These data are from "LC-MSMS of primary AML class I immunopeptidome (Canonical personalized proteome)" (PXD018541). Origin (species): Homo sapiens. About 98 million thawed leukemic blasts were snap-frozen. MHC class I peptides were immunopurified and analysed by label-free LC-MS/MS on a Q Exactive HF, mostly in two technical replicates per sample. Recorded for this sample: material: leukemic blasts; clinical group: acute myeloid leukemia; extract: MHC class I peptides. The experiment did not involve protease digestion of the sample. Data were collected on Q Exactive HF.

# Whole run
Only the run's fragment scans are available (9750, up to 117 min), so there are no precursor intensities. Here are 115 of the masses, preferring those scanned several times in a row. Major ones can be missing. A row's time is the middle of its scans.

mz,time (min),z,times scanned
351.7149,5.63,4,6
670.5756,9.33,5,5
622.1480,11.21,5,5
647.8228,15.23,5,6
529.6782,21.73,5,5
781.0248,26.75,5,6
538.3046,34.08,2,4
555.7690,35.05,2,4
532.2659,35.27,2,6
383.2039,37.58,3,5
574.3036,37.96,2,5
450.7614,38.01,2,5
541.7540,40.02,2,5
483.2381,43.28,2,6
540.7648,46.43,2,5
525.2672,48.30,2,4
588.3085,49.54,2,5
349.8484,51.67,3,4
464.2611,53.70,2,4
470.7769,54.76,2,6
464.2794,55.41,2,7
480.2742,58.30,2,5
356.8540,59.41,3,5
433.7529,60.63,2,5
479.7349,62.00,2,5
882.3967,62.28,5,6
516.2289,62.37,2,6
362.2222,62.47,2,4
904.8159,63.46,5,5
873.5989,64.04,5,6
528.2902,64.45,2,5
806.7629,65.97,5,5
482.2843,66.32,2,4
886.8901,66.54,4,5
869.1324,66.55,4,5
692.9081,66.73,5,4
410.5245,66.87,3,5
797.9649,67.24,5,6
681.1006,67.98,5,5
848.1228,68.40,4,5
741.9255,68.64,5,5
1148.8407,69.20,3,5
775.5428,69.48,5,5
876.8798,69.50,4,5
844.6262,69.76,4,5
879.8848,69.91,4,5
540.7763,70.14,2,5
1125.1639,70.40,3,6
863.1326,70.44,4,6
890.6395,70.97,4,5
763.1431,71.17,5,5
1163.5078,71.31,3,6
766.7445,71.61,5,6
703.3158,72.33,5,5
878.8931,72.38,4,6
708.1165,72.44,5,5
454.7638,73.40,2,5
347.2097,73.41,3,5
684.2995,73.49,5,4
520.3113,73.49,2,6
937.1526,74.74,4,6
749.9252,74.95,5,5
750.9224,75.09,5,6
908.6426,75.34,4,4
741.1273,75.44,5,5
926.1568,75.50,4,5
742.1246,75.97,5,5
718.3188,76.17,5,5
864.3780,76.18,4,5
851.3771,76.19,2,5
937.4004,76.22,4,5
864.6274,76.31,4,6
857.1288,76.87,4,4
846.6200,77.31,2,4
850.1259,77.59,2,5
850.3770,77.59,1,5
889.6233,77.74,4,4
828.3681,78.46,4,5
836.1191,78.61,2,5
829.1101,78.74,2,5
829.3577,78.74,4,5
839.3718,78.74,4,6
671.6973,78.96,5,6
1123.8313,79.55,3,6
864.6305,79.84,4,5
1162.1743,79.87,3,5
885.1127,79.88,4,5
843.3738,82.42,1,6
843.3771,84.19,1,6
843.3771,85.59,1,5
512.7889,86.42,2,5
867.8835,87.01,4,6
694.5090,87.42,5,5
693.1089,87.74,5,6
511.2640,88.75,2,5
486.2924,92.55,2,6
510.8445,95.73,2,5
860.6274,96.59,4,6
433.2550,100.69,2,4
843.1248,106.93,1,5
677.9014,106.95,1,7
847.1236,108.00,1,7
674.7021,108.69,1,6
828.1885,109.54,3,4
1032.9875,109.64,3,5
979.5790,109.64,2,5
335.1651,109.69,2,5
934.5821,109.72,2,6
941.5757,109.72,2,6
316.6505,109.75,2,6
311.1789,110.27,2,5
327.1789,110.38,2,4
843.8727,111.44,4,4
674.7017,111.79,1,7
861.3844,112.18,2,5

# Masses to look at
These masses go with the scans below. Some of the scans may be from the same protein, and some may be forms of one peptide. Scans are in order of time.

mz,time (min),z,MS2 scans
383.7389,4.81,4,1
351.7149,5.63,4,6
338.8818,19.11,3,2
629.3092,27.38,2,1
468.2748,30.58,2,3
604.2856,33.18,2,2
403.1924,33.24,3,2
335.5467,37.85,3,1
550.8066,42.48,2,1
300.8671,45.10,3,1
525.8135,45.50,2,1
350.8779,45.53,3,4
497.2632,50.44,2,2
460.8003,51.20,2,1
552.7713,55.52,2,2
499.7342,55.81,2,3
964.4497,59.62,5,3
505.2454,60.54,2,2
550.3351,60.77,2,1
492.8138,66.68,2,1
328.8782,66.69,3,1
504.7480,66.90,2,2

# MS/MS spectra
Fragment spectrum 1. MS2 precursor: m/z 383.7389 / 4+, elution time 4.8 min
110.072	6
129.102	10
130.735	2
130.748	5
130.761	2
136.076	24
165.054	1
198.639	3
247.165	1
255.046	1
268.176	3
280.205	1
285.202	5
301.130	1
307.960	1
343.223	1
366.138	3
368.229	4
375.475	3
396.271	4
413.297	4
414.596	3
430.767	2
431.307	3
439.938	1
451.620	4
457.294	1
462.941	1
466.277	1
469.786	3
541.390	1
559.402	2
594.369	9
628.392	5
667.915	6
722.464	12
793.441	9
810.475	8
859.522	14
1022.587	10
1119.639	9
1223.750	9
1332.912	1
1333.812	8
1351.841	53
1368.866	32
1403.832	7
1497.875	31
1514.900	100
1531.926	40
Peak assignments: 1531.93 (parent) | 136.08 (imm Y) | 859.52 (y6) | 722.46 (y5) | 1022.59 (y7) | 1119.64 (y8) | 594.37 (y4) | 793.44 (b6-NH3) | 810.48 (b6) | 1403.83 (y10) | 110.07 (imm H) | 285.20 (b2) | 396.27 (b3-NH3) | 413.30 (b3) | 268.18 (b2-NH3) | 469.79 (b7 2+) | 198.64 (b3-NH3 2+) | 247.17 (b4-NH3 2+) | 466.28 (y3) | 541.39 (internal KKRK)
Putative peptide: KRKPYHKKRKY
Certainty: very high
Runners-up: none found
From: Small ribosomal subunit protein eS8 (RPS8, P62241)

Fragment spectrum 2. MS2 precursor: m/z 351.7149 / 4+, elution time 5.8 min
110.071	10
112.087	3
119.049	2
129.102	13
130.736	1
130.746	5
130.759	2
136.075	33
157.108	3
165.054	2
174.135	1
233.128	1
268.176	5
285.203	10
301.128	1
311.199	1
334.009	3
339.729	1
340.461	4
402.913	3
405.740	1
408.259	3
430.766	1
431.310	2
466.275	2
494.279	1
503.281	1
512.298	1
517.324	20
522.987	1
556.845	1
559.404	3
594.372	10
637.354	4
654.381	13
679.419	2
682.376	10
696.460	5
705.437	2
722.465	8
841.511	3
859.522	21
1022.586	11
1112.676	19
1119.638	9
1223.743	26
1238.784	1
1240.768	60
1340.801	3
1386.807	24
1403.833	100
Compared with scan 1, this peptide measures about 128.10 Da lighter. The peaks in common include that scan's y3, y4, y5, y6, y7 and y8. Shifted by that mass, divided by the ion's charge: that scan's b3 to 285.20 (b2 here), b6 to 682.38 (b5 here), b7 2+ to 405.74 (b6 2+ here).
Peak assignments: 1403.83 (parent) | 136.08 (imm Y) | 859.52 (y6) | 654.38 (a5) | 1022.59 (y7) | 285.20 (b2) | 682.38 (b5) | 110.07 (imm H) | 594.37 (y4) | 1119.64 (y8) | 722.47 (y5) | 268.18 (b2-NH3) | 112.09 (imm R-NH3) | 408.26 (b9 3+) | 705.44 (y5-NH3) | 466.28 (y3) | 503.28 (y7-NH3 2+) | 405.74 (b6 2+)
Putative peptide: RKPYHKKRKY
Certainty: very high
Runners-up: none found
From: Small ribosomal subunit protein eS8 (RPS8, P62241)

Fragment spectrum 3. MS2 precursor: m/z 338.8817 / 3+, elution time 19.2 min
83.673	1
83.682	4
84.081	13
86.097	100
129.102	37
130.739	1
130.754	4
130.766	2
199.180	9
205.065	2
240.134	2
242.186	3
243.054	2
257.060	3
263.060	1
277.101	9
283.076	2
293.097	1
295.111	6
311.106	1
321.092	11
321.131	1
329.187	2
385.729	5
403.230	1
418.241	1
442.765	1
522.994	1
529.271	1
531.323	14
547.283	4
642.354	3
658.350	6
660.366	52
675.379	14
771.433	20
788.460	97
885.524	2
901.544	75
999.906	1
Peak assignments: 86.10 (imm L/I) | 788.46 (y6) | 901.54 (y7) | 660.37 (y5) | 771.43 (y6-NH3) | 531.32 (y4) | 84.08 (imm K-NH3) | 199.18 (a2) | 385.73 (y6-H2O 2+) | 242.19 (internal IK) | 642.35 (y5-H2O) | 442.77 (y7-NH3 2+) | 403.23 (y3) | 529.27 (internal EKRD)
Putative peptide: IIKEKRDL
Certainty: very high
Runners-up: none found
From: ATP-dependent RNA helicase DDX3X (DDX3X, O00571)

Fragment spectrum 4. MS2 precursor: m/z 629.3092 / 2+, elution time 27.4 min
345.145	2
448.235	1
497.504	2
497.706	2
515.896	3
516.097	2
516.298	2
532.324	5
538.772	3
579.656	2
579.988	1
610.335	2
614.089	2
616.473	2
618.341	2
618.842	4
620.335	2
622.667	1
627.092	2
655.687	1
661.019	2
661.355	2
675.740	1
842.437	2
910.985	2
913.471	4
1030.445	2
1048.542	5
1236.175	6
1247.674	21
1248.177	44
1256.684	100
Peak assignments: 913.47 (b8) | 538.77 (b9 2+) | 1030.45 (y8) | 842.44 (b7) | 345.15 (y2) | 448.24 (b8-H2O 2+)
Putative peptide: KVDENQKAYY
Certainty: high
Runners-up: none found
From: Multidrug resistance-associated protein 1 (ABCC1, P33527)

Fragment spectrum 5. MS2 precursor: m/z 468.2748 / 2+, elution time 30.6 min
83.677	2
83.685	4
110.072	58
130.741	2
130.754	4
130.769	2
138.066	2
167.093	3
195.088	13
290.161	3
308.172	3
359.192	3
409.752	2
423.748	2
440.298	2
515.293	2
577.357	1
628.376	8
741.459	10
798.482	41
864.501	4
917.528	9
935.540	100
Peak assignments: 935.54 (parent) | 110.07 (imm H) | 798.48 (y8) | 195.09 (b2) | 741.46 (y7) | 628.38 (y6) | 308.17 (b3) | 167.09 (a2) | 359.19 (y4) | 290.16 (b3-H2O) | 515.29 (y5) | 440.30 (internal GLLR) | 423.75 (b8 2+) | 577.36 (b5)
Putative peptide: HGLLRPTAA
Certainty: very high
Runners-up: none found
From: Immunoglobulin lambda-like polypeptide 1 (IGLL1, P15814)

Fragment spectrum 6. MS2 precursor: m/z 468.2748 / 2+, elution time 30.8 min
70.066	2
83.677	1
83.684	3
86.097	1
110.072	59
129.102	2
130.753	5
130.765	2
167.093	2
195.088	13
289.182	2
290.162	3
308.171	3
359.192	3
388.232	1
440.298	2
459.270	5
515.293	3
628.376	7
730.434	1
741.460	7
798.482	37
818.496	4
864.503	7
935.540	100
Same precursor as scan 5 and at about the same time. The peaks in common include that scan's b2, b3, y4, y5, y6, y7 and y8.
Peak assignments: 935.54 (parent) | 110.07 (imm H) | 798.48 (y8) | 195.09 (b2) | 628.38 (y6) | 741.46 (y7) | 459.27 (parent-H2O 2+) | 359.19 (y4) | 290.16 (b3-H2O) | 515.29 (y5) | 308.17 (b3) | 70.07 (imm P) | 440.30 (internal GLLR) | 167.09 (a2) | 289.18 (b5 2+) | 86.10 (imm L/I) | 388.23 (b7 2+)
Putative peptide: HGLLRPTAA
Certainty: very high
Runners-up: none found
From: Immunoglobulin lambda-like polypeptide 1 (IGLL1, P15814)

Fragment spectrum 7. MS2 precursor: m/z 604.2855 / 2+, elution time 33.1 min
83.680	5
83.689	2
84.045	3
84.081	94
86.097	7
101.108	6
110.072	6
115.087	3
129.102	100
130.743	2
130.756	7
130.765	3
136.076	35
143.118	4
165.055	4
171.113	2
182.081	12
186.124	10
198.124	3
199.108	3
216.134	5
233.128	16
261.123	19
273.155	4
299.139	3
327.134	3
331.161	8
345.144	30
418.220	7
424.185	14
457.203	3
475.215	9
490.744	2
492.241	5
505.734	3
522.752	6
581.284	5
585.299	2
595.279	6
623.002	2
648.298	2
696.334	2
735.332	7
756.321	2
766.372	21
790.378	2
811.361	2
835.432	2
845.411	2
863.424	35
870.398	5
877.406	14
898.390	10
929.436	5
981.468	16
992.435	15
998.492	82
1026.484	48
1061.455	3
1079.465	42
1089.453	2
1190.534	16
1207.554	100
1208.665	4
Peak assignments: 1207.55 (parent) | 84.08 (imm K-NH3) | 998.49 (a9) | 1026.48 (b9) | 1079.47 (y9) | 863.42 (b8) | 136.08 (imm Y) | 345.14 (y2) | 992.44 (y8) | 877.41 (y7) | 424.19 (internal PYY) | 182.08 (y1) | 475.22 (b5) | 331.16 (b3) | 101.11 (a1) | 595.28 (parent-H2O 2+) | 216.13 (b2) | 273.16 (internal SGK) | 327.13 (y2-H2O) | 198.12 (b2-H2O) | 199.11 (b2-NH3) | 457.20 (b5-H2O) | 1061.46 (y9-H2O) | 790.38 (y6) | 585.30 (b6-H2O) | 845.41 (b8-H2O) | 835.43 (a8)
Putative peptide: KSDSGKPYYY
Certainty: very high
Runners-up: none found
From: Pre-mRNA-processing factor 40 homolog A (PRPF40A, O75400)

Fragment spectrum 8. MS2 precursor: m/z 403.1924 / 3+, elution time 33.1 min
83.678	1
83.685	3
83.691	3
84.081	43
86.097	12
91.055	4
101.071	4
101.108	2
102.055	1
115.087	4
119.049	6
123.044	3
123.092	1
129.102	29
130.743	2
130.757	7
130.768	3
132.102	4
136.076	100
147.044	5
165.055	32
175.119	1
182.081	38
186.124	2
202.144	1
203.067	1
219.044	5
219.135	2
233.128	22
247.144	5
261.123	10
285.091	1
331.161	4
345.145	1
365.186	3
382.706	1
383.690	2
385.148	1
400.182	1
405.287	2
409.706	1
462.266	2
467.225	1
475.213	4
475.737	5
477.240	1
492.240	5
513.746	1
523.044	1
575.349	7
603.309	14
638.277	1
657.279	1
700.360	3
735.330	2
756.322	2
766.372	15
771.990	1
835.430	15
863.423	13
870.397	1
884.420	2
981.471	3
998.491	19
The same neutral mass as scan 7, at another charge and at about the same time. Recurring here: scan 7's b3, b5, b8, y1 and y2.
Peak assignments: 136.08 (imm Y) | 84.08 (imm K-NH3) | 182.08 (y1) | 835.43 (a8) | 603.31 (b6) | 863.42 (b8) | 475.21 (b5) | 331.16 (b3) | 700.36 (b7) | 101.11 (a1) | 400.18 (b4-H2O) | 345.15 (y2) | 513.75 (b9 2+)
Putative peptide: KSDSGKPYYY
Certainty: very high
Runners-up: none found
From: Pre-mRNA-processing factor 40 homolog A (PRPF40A, O75400)

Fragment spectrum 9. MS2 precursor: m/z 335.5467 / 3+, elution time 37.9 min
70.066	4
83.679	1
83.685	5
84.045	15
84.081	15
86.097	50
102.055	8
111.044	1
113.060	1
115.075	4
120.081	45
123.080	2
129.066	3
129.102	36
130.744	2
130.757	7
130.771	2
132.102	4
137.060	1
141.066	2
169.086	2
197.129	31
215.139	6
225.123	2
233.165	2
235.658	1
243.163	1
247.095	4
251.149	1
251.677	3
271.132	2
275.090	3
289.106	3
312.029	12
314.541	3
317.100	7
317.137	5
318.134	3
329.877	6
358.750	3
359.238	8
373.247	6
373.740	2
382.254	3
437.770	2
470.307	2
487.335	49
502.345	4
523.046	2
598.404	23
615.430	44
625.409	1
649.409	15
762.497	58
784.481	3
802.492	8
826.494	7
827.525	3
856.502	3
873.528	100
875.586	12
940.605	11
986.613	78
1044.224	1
Peak assignments: 873.53 (b7) | 762.50 (y6) | 86.10 (imm L/I) | 487.34 (y4) | 120.08 (imm F) | 615.43 (y5) | 598.40 (y5-NH3) | 84.08 (imm K-NH3) | 84.05 (imm E-H2O) | 875.59 (y7) | 802.49 (b6) | 359.24 (y3) | 102.06 (a1) | 215.14 (a2) | 132.10 (y1) | 856.50 (b7-NH3) | 784.48 (b6-H2O) | 470.31 (y4-NH3) | 225.12 (b2-H2O) | 235.66 (y4-NH3 2+)
Putative peptide: ELFKKRAL
Certainty: very high
Runners-up: none found
From: Transcription initiation factor IIE subunit beta (GTF2E2, P29084)

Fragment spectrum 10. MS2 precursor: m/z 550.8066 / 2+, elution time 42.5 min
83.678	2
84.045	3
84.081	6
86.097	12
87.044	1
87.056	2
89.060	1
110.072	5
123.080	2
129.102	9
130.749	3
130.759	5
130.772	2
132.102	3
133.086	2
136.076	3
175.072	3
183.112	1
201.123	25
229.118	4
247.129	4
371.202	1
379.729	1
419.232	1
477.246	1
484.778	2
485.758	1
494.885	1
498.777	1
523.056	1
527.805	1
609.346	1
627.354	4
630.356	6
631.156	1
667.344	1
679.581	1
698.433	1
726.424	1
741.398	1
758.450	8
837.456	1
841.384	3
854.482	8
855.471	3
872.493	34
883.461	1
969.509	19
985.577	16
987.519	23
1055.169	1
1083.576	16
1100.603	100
Peak assignments: 1100.60 (parent) | 872.49 (y7) | 201.12 (a2) | 969.51 (b8) | 985.58 (y8) | 86.10 (imm L/I) | 758.45 (y6) | 854.48 (b7) | 630.36 (y5) | 84.08 (imm K-NH3) | 627.35 (b5) | 229.12 (b2) | 247.13 (y2) | 855.47 (y7-NH3) | 84.05 (imm Q-NH3) | 132.10 (y1) | 87.06 (imm N) | 484.78 (y8-NH3 2+) | 837.46 (b7-NH3) | 609.35 (b5-H2O) | 726.42 (b6) | 379.73 (y6 2+) | 698.43 (a6) | 419.23 (b7-NH3 2+)
Putative peptide: DLNKRVQDL
Certainty: very high
Runners-up: none found
From: Alpha-taxilin (TXLNA, P40222)

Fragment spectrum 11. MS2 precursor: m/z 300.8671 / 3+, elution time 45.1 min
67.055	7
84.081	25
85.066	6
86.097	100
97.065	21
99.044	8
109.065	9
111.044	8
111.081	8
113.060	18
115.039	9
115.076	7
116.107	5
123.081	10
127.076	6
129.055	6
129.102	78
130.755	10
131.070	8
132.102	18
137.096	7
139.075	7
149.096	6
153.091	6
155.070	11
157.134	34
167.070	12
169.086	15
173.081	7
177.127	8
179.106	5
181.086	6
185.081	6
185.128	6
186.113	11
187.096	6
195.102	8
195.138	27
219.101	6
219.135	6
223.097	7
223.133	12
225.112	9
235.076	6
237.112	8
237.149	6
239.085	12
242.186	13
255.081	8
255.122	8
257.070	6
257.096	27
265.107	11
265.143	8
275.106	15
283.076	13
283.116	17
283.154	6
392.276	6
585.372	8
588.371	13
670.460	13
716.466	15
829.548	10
Peak assignments: 86.10 (imm L/I) | 157.13 (a2) | 84.08 (imm K-NH3) | 132.10 (y1) | 716.47 (y6) | 588.37 (y5) | 829.55 (y7) | 219.14 (y2) | 185.13 (b2)
Putative peptide: ALKLKQSL
Certainty: moderate
Runners-up: ALKTQKVL, very low; ALKKAGLSL, very low
From: Chromatin target of PRMT1 protein (CHTOP, Q9Y3Y2), if the peptide is right

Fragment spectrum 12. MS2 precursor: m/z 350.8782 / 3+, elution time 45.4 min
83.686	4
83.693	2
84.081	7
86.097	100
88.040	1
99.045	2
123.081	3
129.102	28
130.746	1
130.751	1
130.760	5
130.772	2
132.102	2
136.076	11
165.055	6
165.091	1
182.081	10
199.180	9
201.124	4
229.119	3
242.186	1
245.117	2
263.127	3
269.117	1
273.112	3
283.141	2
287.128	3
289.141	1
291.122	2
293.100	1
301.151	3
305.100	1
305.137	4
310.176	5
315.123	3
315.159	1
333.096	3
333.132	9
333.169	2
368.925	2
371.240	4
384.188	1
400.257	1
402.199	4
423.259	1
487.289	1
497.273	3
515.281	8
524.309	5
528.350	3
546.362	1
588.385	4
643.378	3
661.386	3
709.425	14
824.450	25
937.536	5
Peak assignments: 86.10 (imm L/I) | 824.45 (y7) | 709.43 (y6) | 136.08 (imm Y) | 182.08 (y1) | 199.18 (a2) | 84.08 (imm K-NH3) | 310.18 (y2) | 937.54 (y8) | 524.31 (y4) | 402.20 (internal DGKT) | 201.12 (internal ID-CO) | 301.15 (internal DGK) | 229.12 (internal ID) | 400.26 (internal GKTL) | 423.26 (y3) | 88.04 (imm D) | 242.19 (internal LK)
Putative peptide: IIDGKTLKY
Certainty: very high
Runners-up: none found
From: Phospholipid-transporting ATPase IA (ATP8A1, Q9Y2Q0)

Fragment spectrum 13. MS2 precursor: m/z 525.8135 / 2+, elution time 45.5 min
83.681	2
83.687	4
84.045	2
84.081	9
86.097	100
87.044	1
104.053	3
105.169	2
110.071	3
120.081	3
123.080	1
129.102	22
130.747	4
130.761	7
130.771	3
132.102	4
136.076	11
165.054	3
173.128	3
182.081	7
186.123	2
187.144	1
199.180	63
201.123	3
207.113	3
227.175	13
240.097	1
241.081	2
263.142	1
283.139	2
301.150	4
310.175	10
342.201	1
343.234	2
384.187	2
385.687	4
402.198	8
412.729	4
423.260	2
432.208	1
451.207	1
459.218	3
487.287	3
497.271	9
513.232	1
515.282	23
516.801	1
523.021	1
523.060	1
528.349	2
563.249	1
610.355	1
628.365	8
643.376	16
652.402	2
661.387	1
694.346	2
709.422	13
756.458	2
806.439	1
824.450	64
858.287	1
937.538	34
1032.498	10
The same neutral mass as scan 12, at another charge and at about the same time. Shared peaks include scan 12's y1, y2, y3, y6, y7 and y8.
Peak assignments: 86.10 (imm L/I) | 824.45 (y7) | 199.18 (a2) | 937.54 (y8) | 709.42 (y6) | 227.18 (b2) | 136.08 (imm Y) | 310.18 (y2) | 84.08 (imm K-NH3) | 628.37 (b6) | 402.20 (internal DGKT) | 182.08 (y1) | 301.15 (internal DGK) | 412.73 (y7 2+) | 652.40 (y5) | 423.26 (y3) | 186.12 (internal GK) | 343.23 (internal KTL) | 610.36 (b6-H2O) | 342.20 (b3) | 806.44 (y7-H2O)
Putative peptide: IIDGKTLKY
Certainty: very high
Runners-up: none found
From: Phospholipid-transporting ATPase IA (ATP8A1, Q9Y2Q0)

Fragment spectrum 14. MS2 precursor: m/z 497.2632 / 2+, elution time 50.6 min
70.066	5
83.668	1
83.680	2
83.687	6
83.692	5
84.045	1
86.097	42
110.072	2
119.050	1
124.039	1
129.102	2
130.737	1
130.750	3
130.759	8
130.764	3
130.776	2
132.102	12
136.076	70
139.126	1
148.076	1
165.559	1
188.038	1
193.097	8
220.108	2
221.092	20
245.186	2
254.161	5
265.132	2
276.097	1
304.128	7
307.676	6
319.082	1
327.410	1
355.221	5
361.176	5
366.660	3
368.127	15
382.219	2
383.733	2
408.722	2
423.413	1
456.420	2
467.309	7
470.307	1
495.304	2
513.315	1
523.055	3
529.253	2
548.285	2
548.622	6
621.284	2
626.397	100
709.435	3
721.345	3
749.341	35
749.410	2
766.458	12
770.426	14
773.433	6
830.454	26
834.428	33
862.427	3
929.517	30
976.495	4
Peak assignments: 626.40 (y5) | 136.08 (imm Y) | 86.10 (imm L/I) | 749.34 (b6) | 834.43 (a7) | 830.45 (y7) | 221.09 (b2) | 368.13 (b3) | 766.46 (y7-CH4SO) | 132.10 (y1) | 193.10 (a2) | 304.13 (b3-CH4SO) | 773.43 (y6) | 70.07 (imm P) | 254.16 (internal PR) | 721.35 (a6) | 862.43 (b7) | 709.44 (y6-CH4SO) | 366.66 (b6-NH3 2+) | 529.25 (internal M[+15.9949]PRQ) | 495.30 (internal PRQI) | 245.19 (y2) | 621.28 (b5) | 382.22 (internal PRQ) | 84.05 (imm Q-NH3)
Putative peptide: YGM[+15.9949]PRQIL
Certainty: very high
Runners-up: none found
From: Transgelin-2 (TAGLN2, P37802)

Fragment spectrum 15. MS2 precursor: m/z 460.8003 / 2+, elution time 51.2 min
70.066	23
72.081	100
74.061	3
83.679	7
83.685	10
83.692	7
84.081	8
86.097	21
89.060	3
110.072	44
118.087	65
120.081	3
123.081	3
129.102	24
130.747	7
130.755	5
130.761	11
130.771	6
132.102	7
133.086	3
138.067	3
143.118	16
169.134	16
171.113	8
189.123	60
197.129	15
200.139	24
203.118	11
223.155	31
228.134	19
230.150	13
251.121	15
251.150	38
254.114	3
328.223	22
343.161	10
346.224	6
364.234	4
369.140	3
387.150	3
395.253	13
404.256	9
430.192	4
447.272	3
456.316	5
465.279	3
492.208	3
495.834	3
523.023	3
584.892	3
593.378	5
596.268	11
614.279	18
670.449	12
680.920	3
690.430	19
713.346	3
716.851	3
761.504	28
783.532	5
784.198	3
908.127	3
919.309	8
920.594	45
Peak assignments: 72.08 (imm V) | 920.59 (parent) | 110.07 (imm H) | 251.15 (b2) | 223.16 (a2) | 70.07 (imm P) | 328.22 (y3) | 86.10 (imm L/I) | 690.43 (b6) | 169.13 (internal PV-CO) | 197.13 (internal PV) | 395.25 (b7 2+) | 230.15 (internal TK) | 670.45 (y6) | 84.08 (imm K-NH3) | 132.10 (y1) | 346.22 (b3-H2O) | 593.38 (b5) | 783.53 (y7) | 456.32 (y4) | 364.23 (b3) | 447.27 (b4-H2O) | 74.06 (imm T) | 465.28 (b4)
Putative peptide: HLITKPVL
Certainty: very high
Runners-up: none found
From: Bifunctional glutamate/proline--tRNA ligase (EPRS1, P07814)

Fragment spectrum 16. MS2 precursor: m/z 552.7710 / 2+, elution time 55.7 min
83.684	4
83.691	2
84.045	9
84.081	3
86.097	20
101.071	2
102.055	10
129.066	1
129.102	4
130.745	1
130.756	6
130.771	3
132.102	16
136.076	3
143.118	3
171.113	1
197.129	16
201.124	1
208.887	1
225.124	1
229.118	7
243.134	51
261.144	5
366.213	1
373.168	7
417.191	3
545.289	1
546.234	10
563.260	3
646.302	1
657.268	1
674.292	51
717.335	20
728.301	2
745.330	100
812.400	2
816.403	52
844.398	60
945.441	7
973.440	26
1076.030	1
Peak assignments: 745.33 (b6) | 844.40 (b7) | 816.40 (a7) | 243.13 (y2-H2O) | 674.29 (b5) | 973.44 (b8) | 717.34 (a6) | 86.10 (imm L/I) | 132.10 (y1) | 546.23 (b4) | 102.06 (imm E) | 84.05 (imm E-H2O) | 229.12 (internal VE) | 373.17 (b6 2+) | 945.44 (a8) | 261.14 (y2) | 417.19 (b3) | 143.12 (internal AV-CO) | 101.07 (imm Q) | 728.30 (b6-NH3) | 201.12 (internal VE-CO) | 657.27 (b5-NH3) | 171.11 (internal AV)
Putative peptide: REMEQAVEL
Certainty: very high
Runners-up: none found
From: Inhibitor of nuclear factor kappa-B kinase subunit beta (IKBKB, O14920)

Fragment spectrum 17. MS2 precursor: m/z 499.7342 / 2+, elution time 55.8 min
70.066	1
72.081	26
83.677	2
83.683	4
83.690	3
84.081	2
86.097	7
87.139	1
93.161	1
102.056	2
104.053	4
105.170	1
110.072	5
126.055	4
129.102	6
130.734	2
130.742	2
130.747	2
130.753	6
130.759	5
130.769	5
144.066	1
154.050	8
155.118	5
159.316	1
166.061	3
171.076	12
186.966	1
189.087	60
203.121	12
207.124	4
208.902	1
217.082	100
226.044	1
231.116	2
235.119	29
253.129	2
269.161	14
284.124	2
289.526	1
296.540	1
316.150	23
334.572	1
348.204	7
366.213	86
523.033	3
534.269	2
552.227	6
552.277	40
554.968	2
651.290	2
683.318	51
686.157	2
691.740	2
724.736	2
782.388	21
Peak assignments: 217.08 (b2) | 366.21 (y3) | 189.09 (a2) | 683.32 (y6) | 552.28 (y5) | 235.12 (internal PH) | 72.08 (imm V) | 316.15 (b3) | 782.39 (y7) | 269.16 (y2) | 203.12 (internal VM-CO) | 348.20 (y3-H2O) | 86.10 (imm L/I) | 110.07 (imm H) | 104.05 (imm M) | 207.12 (internal PH-CO) | 231.12 (internal VM) | 284.12 (internal GEP) | 534.27 (y5-H2O) | 102.06 (imm E) | 70.07 (imm P)
Putative peptide: SEVMGEPHL
Certainty: very high
Runners-up: none found
From: Proteasome maturation protein (POMP, Q9Y244)

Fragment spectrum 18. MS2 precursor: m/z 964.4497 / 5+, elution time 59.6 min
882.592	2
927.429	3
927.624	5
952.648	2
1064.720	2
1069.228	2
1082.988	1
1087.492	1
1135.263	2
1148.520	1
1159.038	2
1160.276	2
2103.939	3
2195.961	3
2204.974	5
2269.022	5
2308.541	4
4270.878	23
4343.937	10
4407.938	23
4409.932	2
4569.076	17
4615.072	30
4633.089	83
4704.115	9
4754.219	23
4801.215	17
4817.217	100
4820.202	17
Peak assignments: none
Putative peptide: none found

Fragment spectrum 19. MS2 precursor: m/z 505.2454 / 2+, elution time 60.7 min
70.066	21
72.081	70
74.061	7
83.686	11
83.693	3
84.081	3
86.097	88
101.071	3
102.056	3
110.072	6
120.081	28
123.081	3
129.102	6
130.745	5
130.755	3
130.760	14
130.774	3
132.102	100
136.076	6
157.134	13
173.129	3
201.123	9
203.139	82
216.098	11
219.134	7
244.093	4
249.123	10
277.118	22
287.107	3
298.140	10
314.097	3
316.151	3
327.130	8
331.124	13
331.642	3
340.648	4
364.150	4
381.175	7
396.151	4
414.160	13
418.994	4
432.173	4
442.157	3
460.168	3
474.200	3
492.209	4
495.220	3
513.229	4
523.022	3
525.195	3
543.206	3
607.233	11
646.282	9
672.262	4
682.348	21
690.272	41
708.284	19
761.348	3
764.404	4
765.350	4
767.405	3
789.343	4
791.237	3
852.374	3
Peak assignments: 132.10 (y1) | 86.10 (imm L/I) | 203.14 (y2) | 72.08 (imm V) | 690.27 (b6-H2O) | 120.08 (imm F) | 277.12 (b2) | 708.28 (b6) | 331.12 (internal SQD) | 216.10 (internal SQ) | 607.23 (b5) | 249.12 (a2) | 298.14 (internal DTV-H2O) | 201.12 (internal TV) | 74.06 (imm T) | 789.34 (b7-H2O) | 432.17 (internal SQDT) | 244.09 (internal QD) | 492.21 (b4) | 364.15 (b3) | 173.13 (internal TV-CO) | 474.20 (b4-H2O) | 102.06 (imm E) | 460.17 (internal ESQD) | 316.15 (internal DTV) | 101.07 (imm Q)
Putative peptide: FESQDTVAL
Certainty: very high
Runners-up: none found
From: DNA-dependent protein kinase catalytic subunit (PRKDC, P78527)

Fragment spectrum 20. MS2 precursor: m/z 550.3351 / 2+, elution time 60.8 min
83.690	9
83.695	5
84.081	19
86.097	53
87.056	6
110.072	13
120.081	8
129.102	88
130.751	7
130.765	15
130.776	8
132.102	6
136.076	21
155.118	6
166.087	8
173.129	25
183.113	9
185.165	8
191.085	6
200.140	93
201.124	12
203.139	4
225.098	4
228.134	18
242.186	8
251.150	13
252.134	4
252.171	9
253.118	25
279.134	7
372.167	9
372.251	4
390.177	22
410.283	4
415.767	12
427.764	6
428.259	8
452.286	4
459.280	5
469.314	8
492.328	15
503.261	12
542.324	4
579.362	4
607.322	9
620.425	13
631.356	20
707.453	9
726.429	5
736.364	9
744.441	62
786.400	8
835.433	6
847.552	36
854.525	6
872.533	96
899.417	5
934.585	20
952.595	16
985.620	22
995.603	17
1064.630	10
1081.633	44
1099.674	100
Peak assignments: 872.53 (y7) | 200.14 (a2) | 744.44 (y6) | 86.10 (imm L/I) | 847.55 (b7) | 253.12 (y2) | 985.62 (y8) | 390.18 (y3) | 631.36 (y5) | 934.59 (b8) | 84.08 (imm K-NH3) | 228.13 (b2) | 492.33 (internal LKLH) | 251.15 (internal LH) | 110.07 (imm H) | 503.26 (y4) | 415.77 (b7-NH3 2+) | 372.17 (y3-H2O) | 166.09 (y1) | 120.08 (imm F) | 242.19 (internal LK) | 428.26 (y7-NH3 2+) | 469.31 (b4) | 427.76 (y7-H2O 2+) | 87.06 (a1) | 854.53 (y7-H2O) | 459.28 (b8-NH3 2+) | 726.43 (y6-H2O) | 452.29 (b4-NH3) | 225.10 (internal HS) | 252.13 (y4 2+)
Putative peptide: NLKLKLHSF
Certainty: very high
Runners-up: none found
From: Histone-binding protein RBBP4 (RBBP4, Q09028)

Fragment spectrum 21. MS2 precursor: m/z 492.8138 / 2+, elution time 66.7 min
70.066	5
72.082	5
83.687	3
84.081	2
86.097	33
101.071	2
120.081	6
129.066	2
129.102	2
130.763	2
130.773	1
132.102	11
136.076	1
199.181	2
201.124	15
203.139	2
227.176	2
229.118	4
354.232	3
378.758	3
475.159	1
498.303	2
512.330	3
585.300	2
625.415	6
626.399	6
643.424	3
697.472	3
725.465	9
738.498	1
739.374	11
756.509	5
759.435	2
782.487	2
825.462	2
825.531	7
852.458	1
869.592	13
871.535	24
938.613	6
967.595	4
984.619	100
Peak assignments: 984.62 (parent) | 86.10 (imm L/I) | 201.12 (a2) | 869.59 (y8) | 132.10 (y1) | 725.47 (b6) | 626.40 (b5) | 72.08 (imm V) | 756.51 (y7) | 229.12 (b2) | 697.47 (a6) | 643.42 (y6) | 354.23 (b6-H2O 2+) | 378.76 (y7 2+) | 782.49 (b7) | 203.14 (y2) | 84.08 (imm K-NH3) | 498.30 (b4)
Putative peptide: DLLRKVGAL
Certainty: very high
Runners-up: none found
From: Nuclear distribution protein nudE homolog 1 (NDE1, Q9NXR1) (or a close relative)

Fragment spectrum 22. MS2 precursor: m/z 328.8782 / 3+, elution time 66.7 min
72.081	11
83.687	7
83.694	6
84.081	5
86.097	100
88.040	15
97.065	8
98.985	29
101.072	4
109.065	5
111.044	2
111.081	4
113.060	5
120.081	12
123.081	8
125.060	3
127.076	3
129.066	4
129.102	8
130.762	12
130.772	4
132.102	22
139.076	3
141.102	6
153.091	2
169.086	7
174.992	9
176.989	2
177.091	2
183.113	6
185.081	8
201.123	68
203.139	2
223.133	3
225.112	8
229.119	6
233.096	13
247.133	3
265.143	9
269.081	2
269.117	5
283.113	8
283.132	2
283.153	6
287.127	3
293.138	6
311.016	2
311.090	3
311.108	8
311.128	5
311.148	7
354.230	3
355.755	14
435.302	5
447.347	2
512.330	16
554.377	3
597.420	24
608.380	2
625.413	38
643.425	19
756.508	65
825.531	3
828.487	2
Peak assignments: 86.10 (imm L/I) | 201.12 (a2) | 756.51 (y7) | 132.10 (y1) | 643.43 (y6) | 88.04 (a1) | 72.08 (imm V) | 229.12 (b2) | 84.08 (imm K-NH3) | 435.30 (y8 2+) | 101.07 (internal GA-CO) | 129.07 (internal GA) | 354.23 (b6-H2O 2+) | 203.14 (y2)
Putative peptide: DLLRKVGAL
Certainty: very low
Runners-up: DLLNLRKL, very low; DIIRKQVL, very low; DIIRLNKL, very low
From: Nuclear distribution protein nudE homolog 1 (NDE1, Q9NXR1) (or a close relative), if the peptide is right

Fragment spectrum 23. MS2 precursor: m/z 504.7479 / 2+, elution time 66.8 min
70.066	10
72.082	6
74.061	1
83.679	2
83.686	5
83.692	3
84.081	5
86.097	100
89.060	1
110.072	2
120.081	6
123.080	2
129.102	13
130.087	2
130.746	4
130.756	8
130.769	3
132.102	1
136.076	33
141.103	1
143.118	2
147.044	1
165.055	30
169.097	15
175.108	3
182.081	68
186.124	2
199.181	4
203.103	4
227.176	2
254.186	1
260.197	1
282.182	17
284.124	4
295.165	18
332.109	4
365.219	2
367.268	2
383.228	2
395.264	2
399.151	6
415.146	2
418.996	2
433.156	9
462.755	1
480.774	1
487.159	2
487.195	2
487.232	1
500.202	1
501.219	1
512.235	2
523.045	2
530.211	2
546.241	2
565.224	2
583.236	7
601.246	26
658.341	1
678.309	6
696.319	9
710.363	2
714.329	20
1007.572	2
Peak assignments: 86.10 (imm L/I) | 182.08 (y1) | 136.08 (imm Y) | 601.25 (b6) | 714.33 (b7) | 295.17 (y2) | 282.18 (internal PAL) | 169.10 (internal PA) | 70.07 (imm P) | 696.32 (b7-H2O) | 433.16 (b4) | 583.24 (b6-H2O) | 399.15 (internal DDPA) | 332.11 (internal TDD) | 199.18 (internal LL-CO) | 284.12 (internal DPA) | 203.10 (b2) | 175.11 (a2) | 227.18 (internal LL) | 415.15 (b4-H2O) | 395.26 (internal PALL) | 530.21 (b5) | 74.06 (a1) | 141.10 (internal PA-CO)
Putative peptide: TTDDPALLY
Certainty: very high
Runners-up: none found
From: Membrane progestin receptor alpha (PAQR7, Q86WK9)

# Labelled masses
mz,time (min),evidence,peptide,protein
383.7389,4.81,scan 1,KRKPYHKKRKY,RPS8
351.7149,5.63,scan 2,RKPYHKKRKY,RPS8
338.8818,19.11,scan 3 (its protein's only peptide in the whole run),IIKEKRDL,DDX3X (rests on one peptide)
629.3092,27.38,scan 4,KVDENQKAYY,ABCC1
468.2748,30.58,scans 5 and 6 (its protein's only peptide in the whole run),HGLLRPTAA,IGLL1 (rests on one peptide)
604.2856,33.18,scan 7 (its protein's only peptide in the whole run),KSDSGKPYYY,PRPF40A (rests on one peptide)
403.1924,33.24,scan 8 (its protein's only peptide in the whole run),KSDSGKPYYY,PRPF40A (rests on one peptide)
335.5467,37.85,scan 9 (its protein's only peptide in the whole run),ELFKKRAL,GTF2E2 (rests on one peptide)
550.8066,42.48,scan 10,DLNKRVQDL,TXLNA
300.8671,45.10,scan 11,ALKLKQSL (uncertain),"CHTOP, if the peptide is right"
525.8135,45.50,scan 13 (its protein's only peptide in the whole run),IIDGKTLKY,ATP8A1 (rests on one peptide)
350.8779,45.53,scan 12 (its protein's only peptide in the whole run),IIDGKTLKY,ATP8A1 (rests on one peptide)
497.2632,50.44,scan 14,YGM[+15.9949]PRQIL,TAGLN2
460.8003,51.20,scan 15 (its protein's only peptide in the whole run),HLITKPVL,EPRS1 (rests on one peptide)
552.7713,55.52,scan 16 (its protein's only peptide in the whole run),REMEQAVEL,IKBKB (rests on one peptide)
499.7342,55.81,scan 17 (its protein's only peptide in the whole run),SEVMGEPHL,POMP (rests on one peptide)
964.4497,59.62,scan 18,unassigned,-
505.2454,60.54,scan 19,FESQDTVAL,PRKDC
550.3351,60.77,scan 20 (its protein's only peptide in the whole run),NLKLKLHSF,RBBP4 (rests on one peptide)
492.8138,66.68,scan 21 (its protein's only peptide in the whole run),DLLRKVGAL,NDE1 (or a close relative) (rests on one peptide)
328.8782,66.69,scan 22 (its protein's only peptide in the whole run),DLLRKVGAL (only a guess),"NDE1 (or a close relative), if the peptide is right (rests on one peptide)"
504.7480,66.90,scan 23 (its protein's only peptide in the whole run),TTDDPALLY,PAQR7 (rests on one peptide)

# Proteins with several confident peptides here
- Scans 1 and 2: 2 peptides of Small ribosomal subunit protein eS8 (RPS8, P62241). These scans cover residues 17-27 of its 208 residues.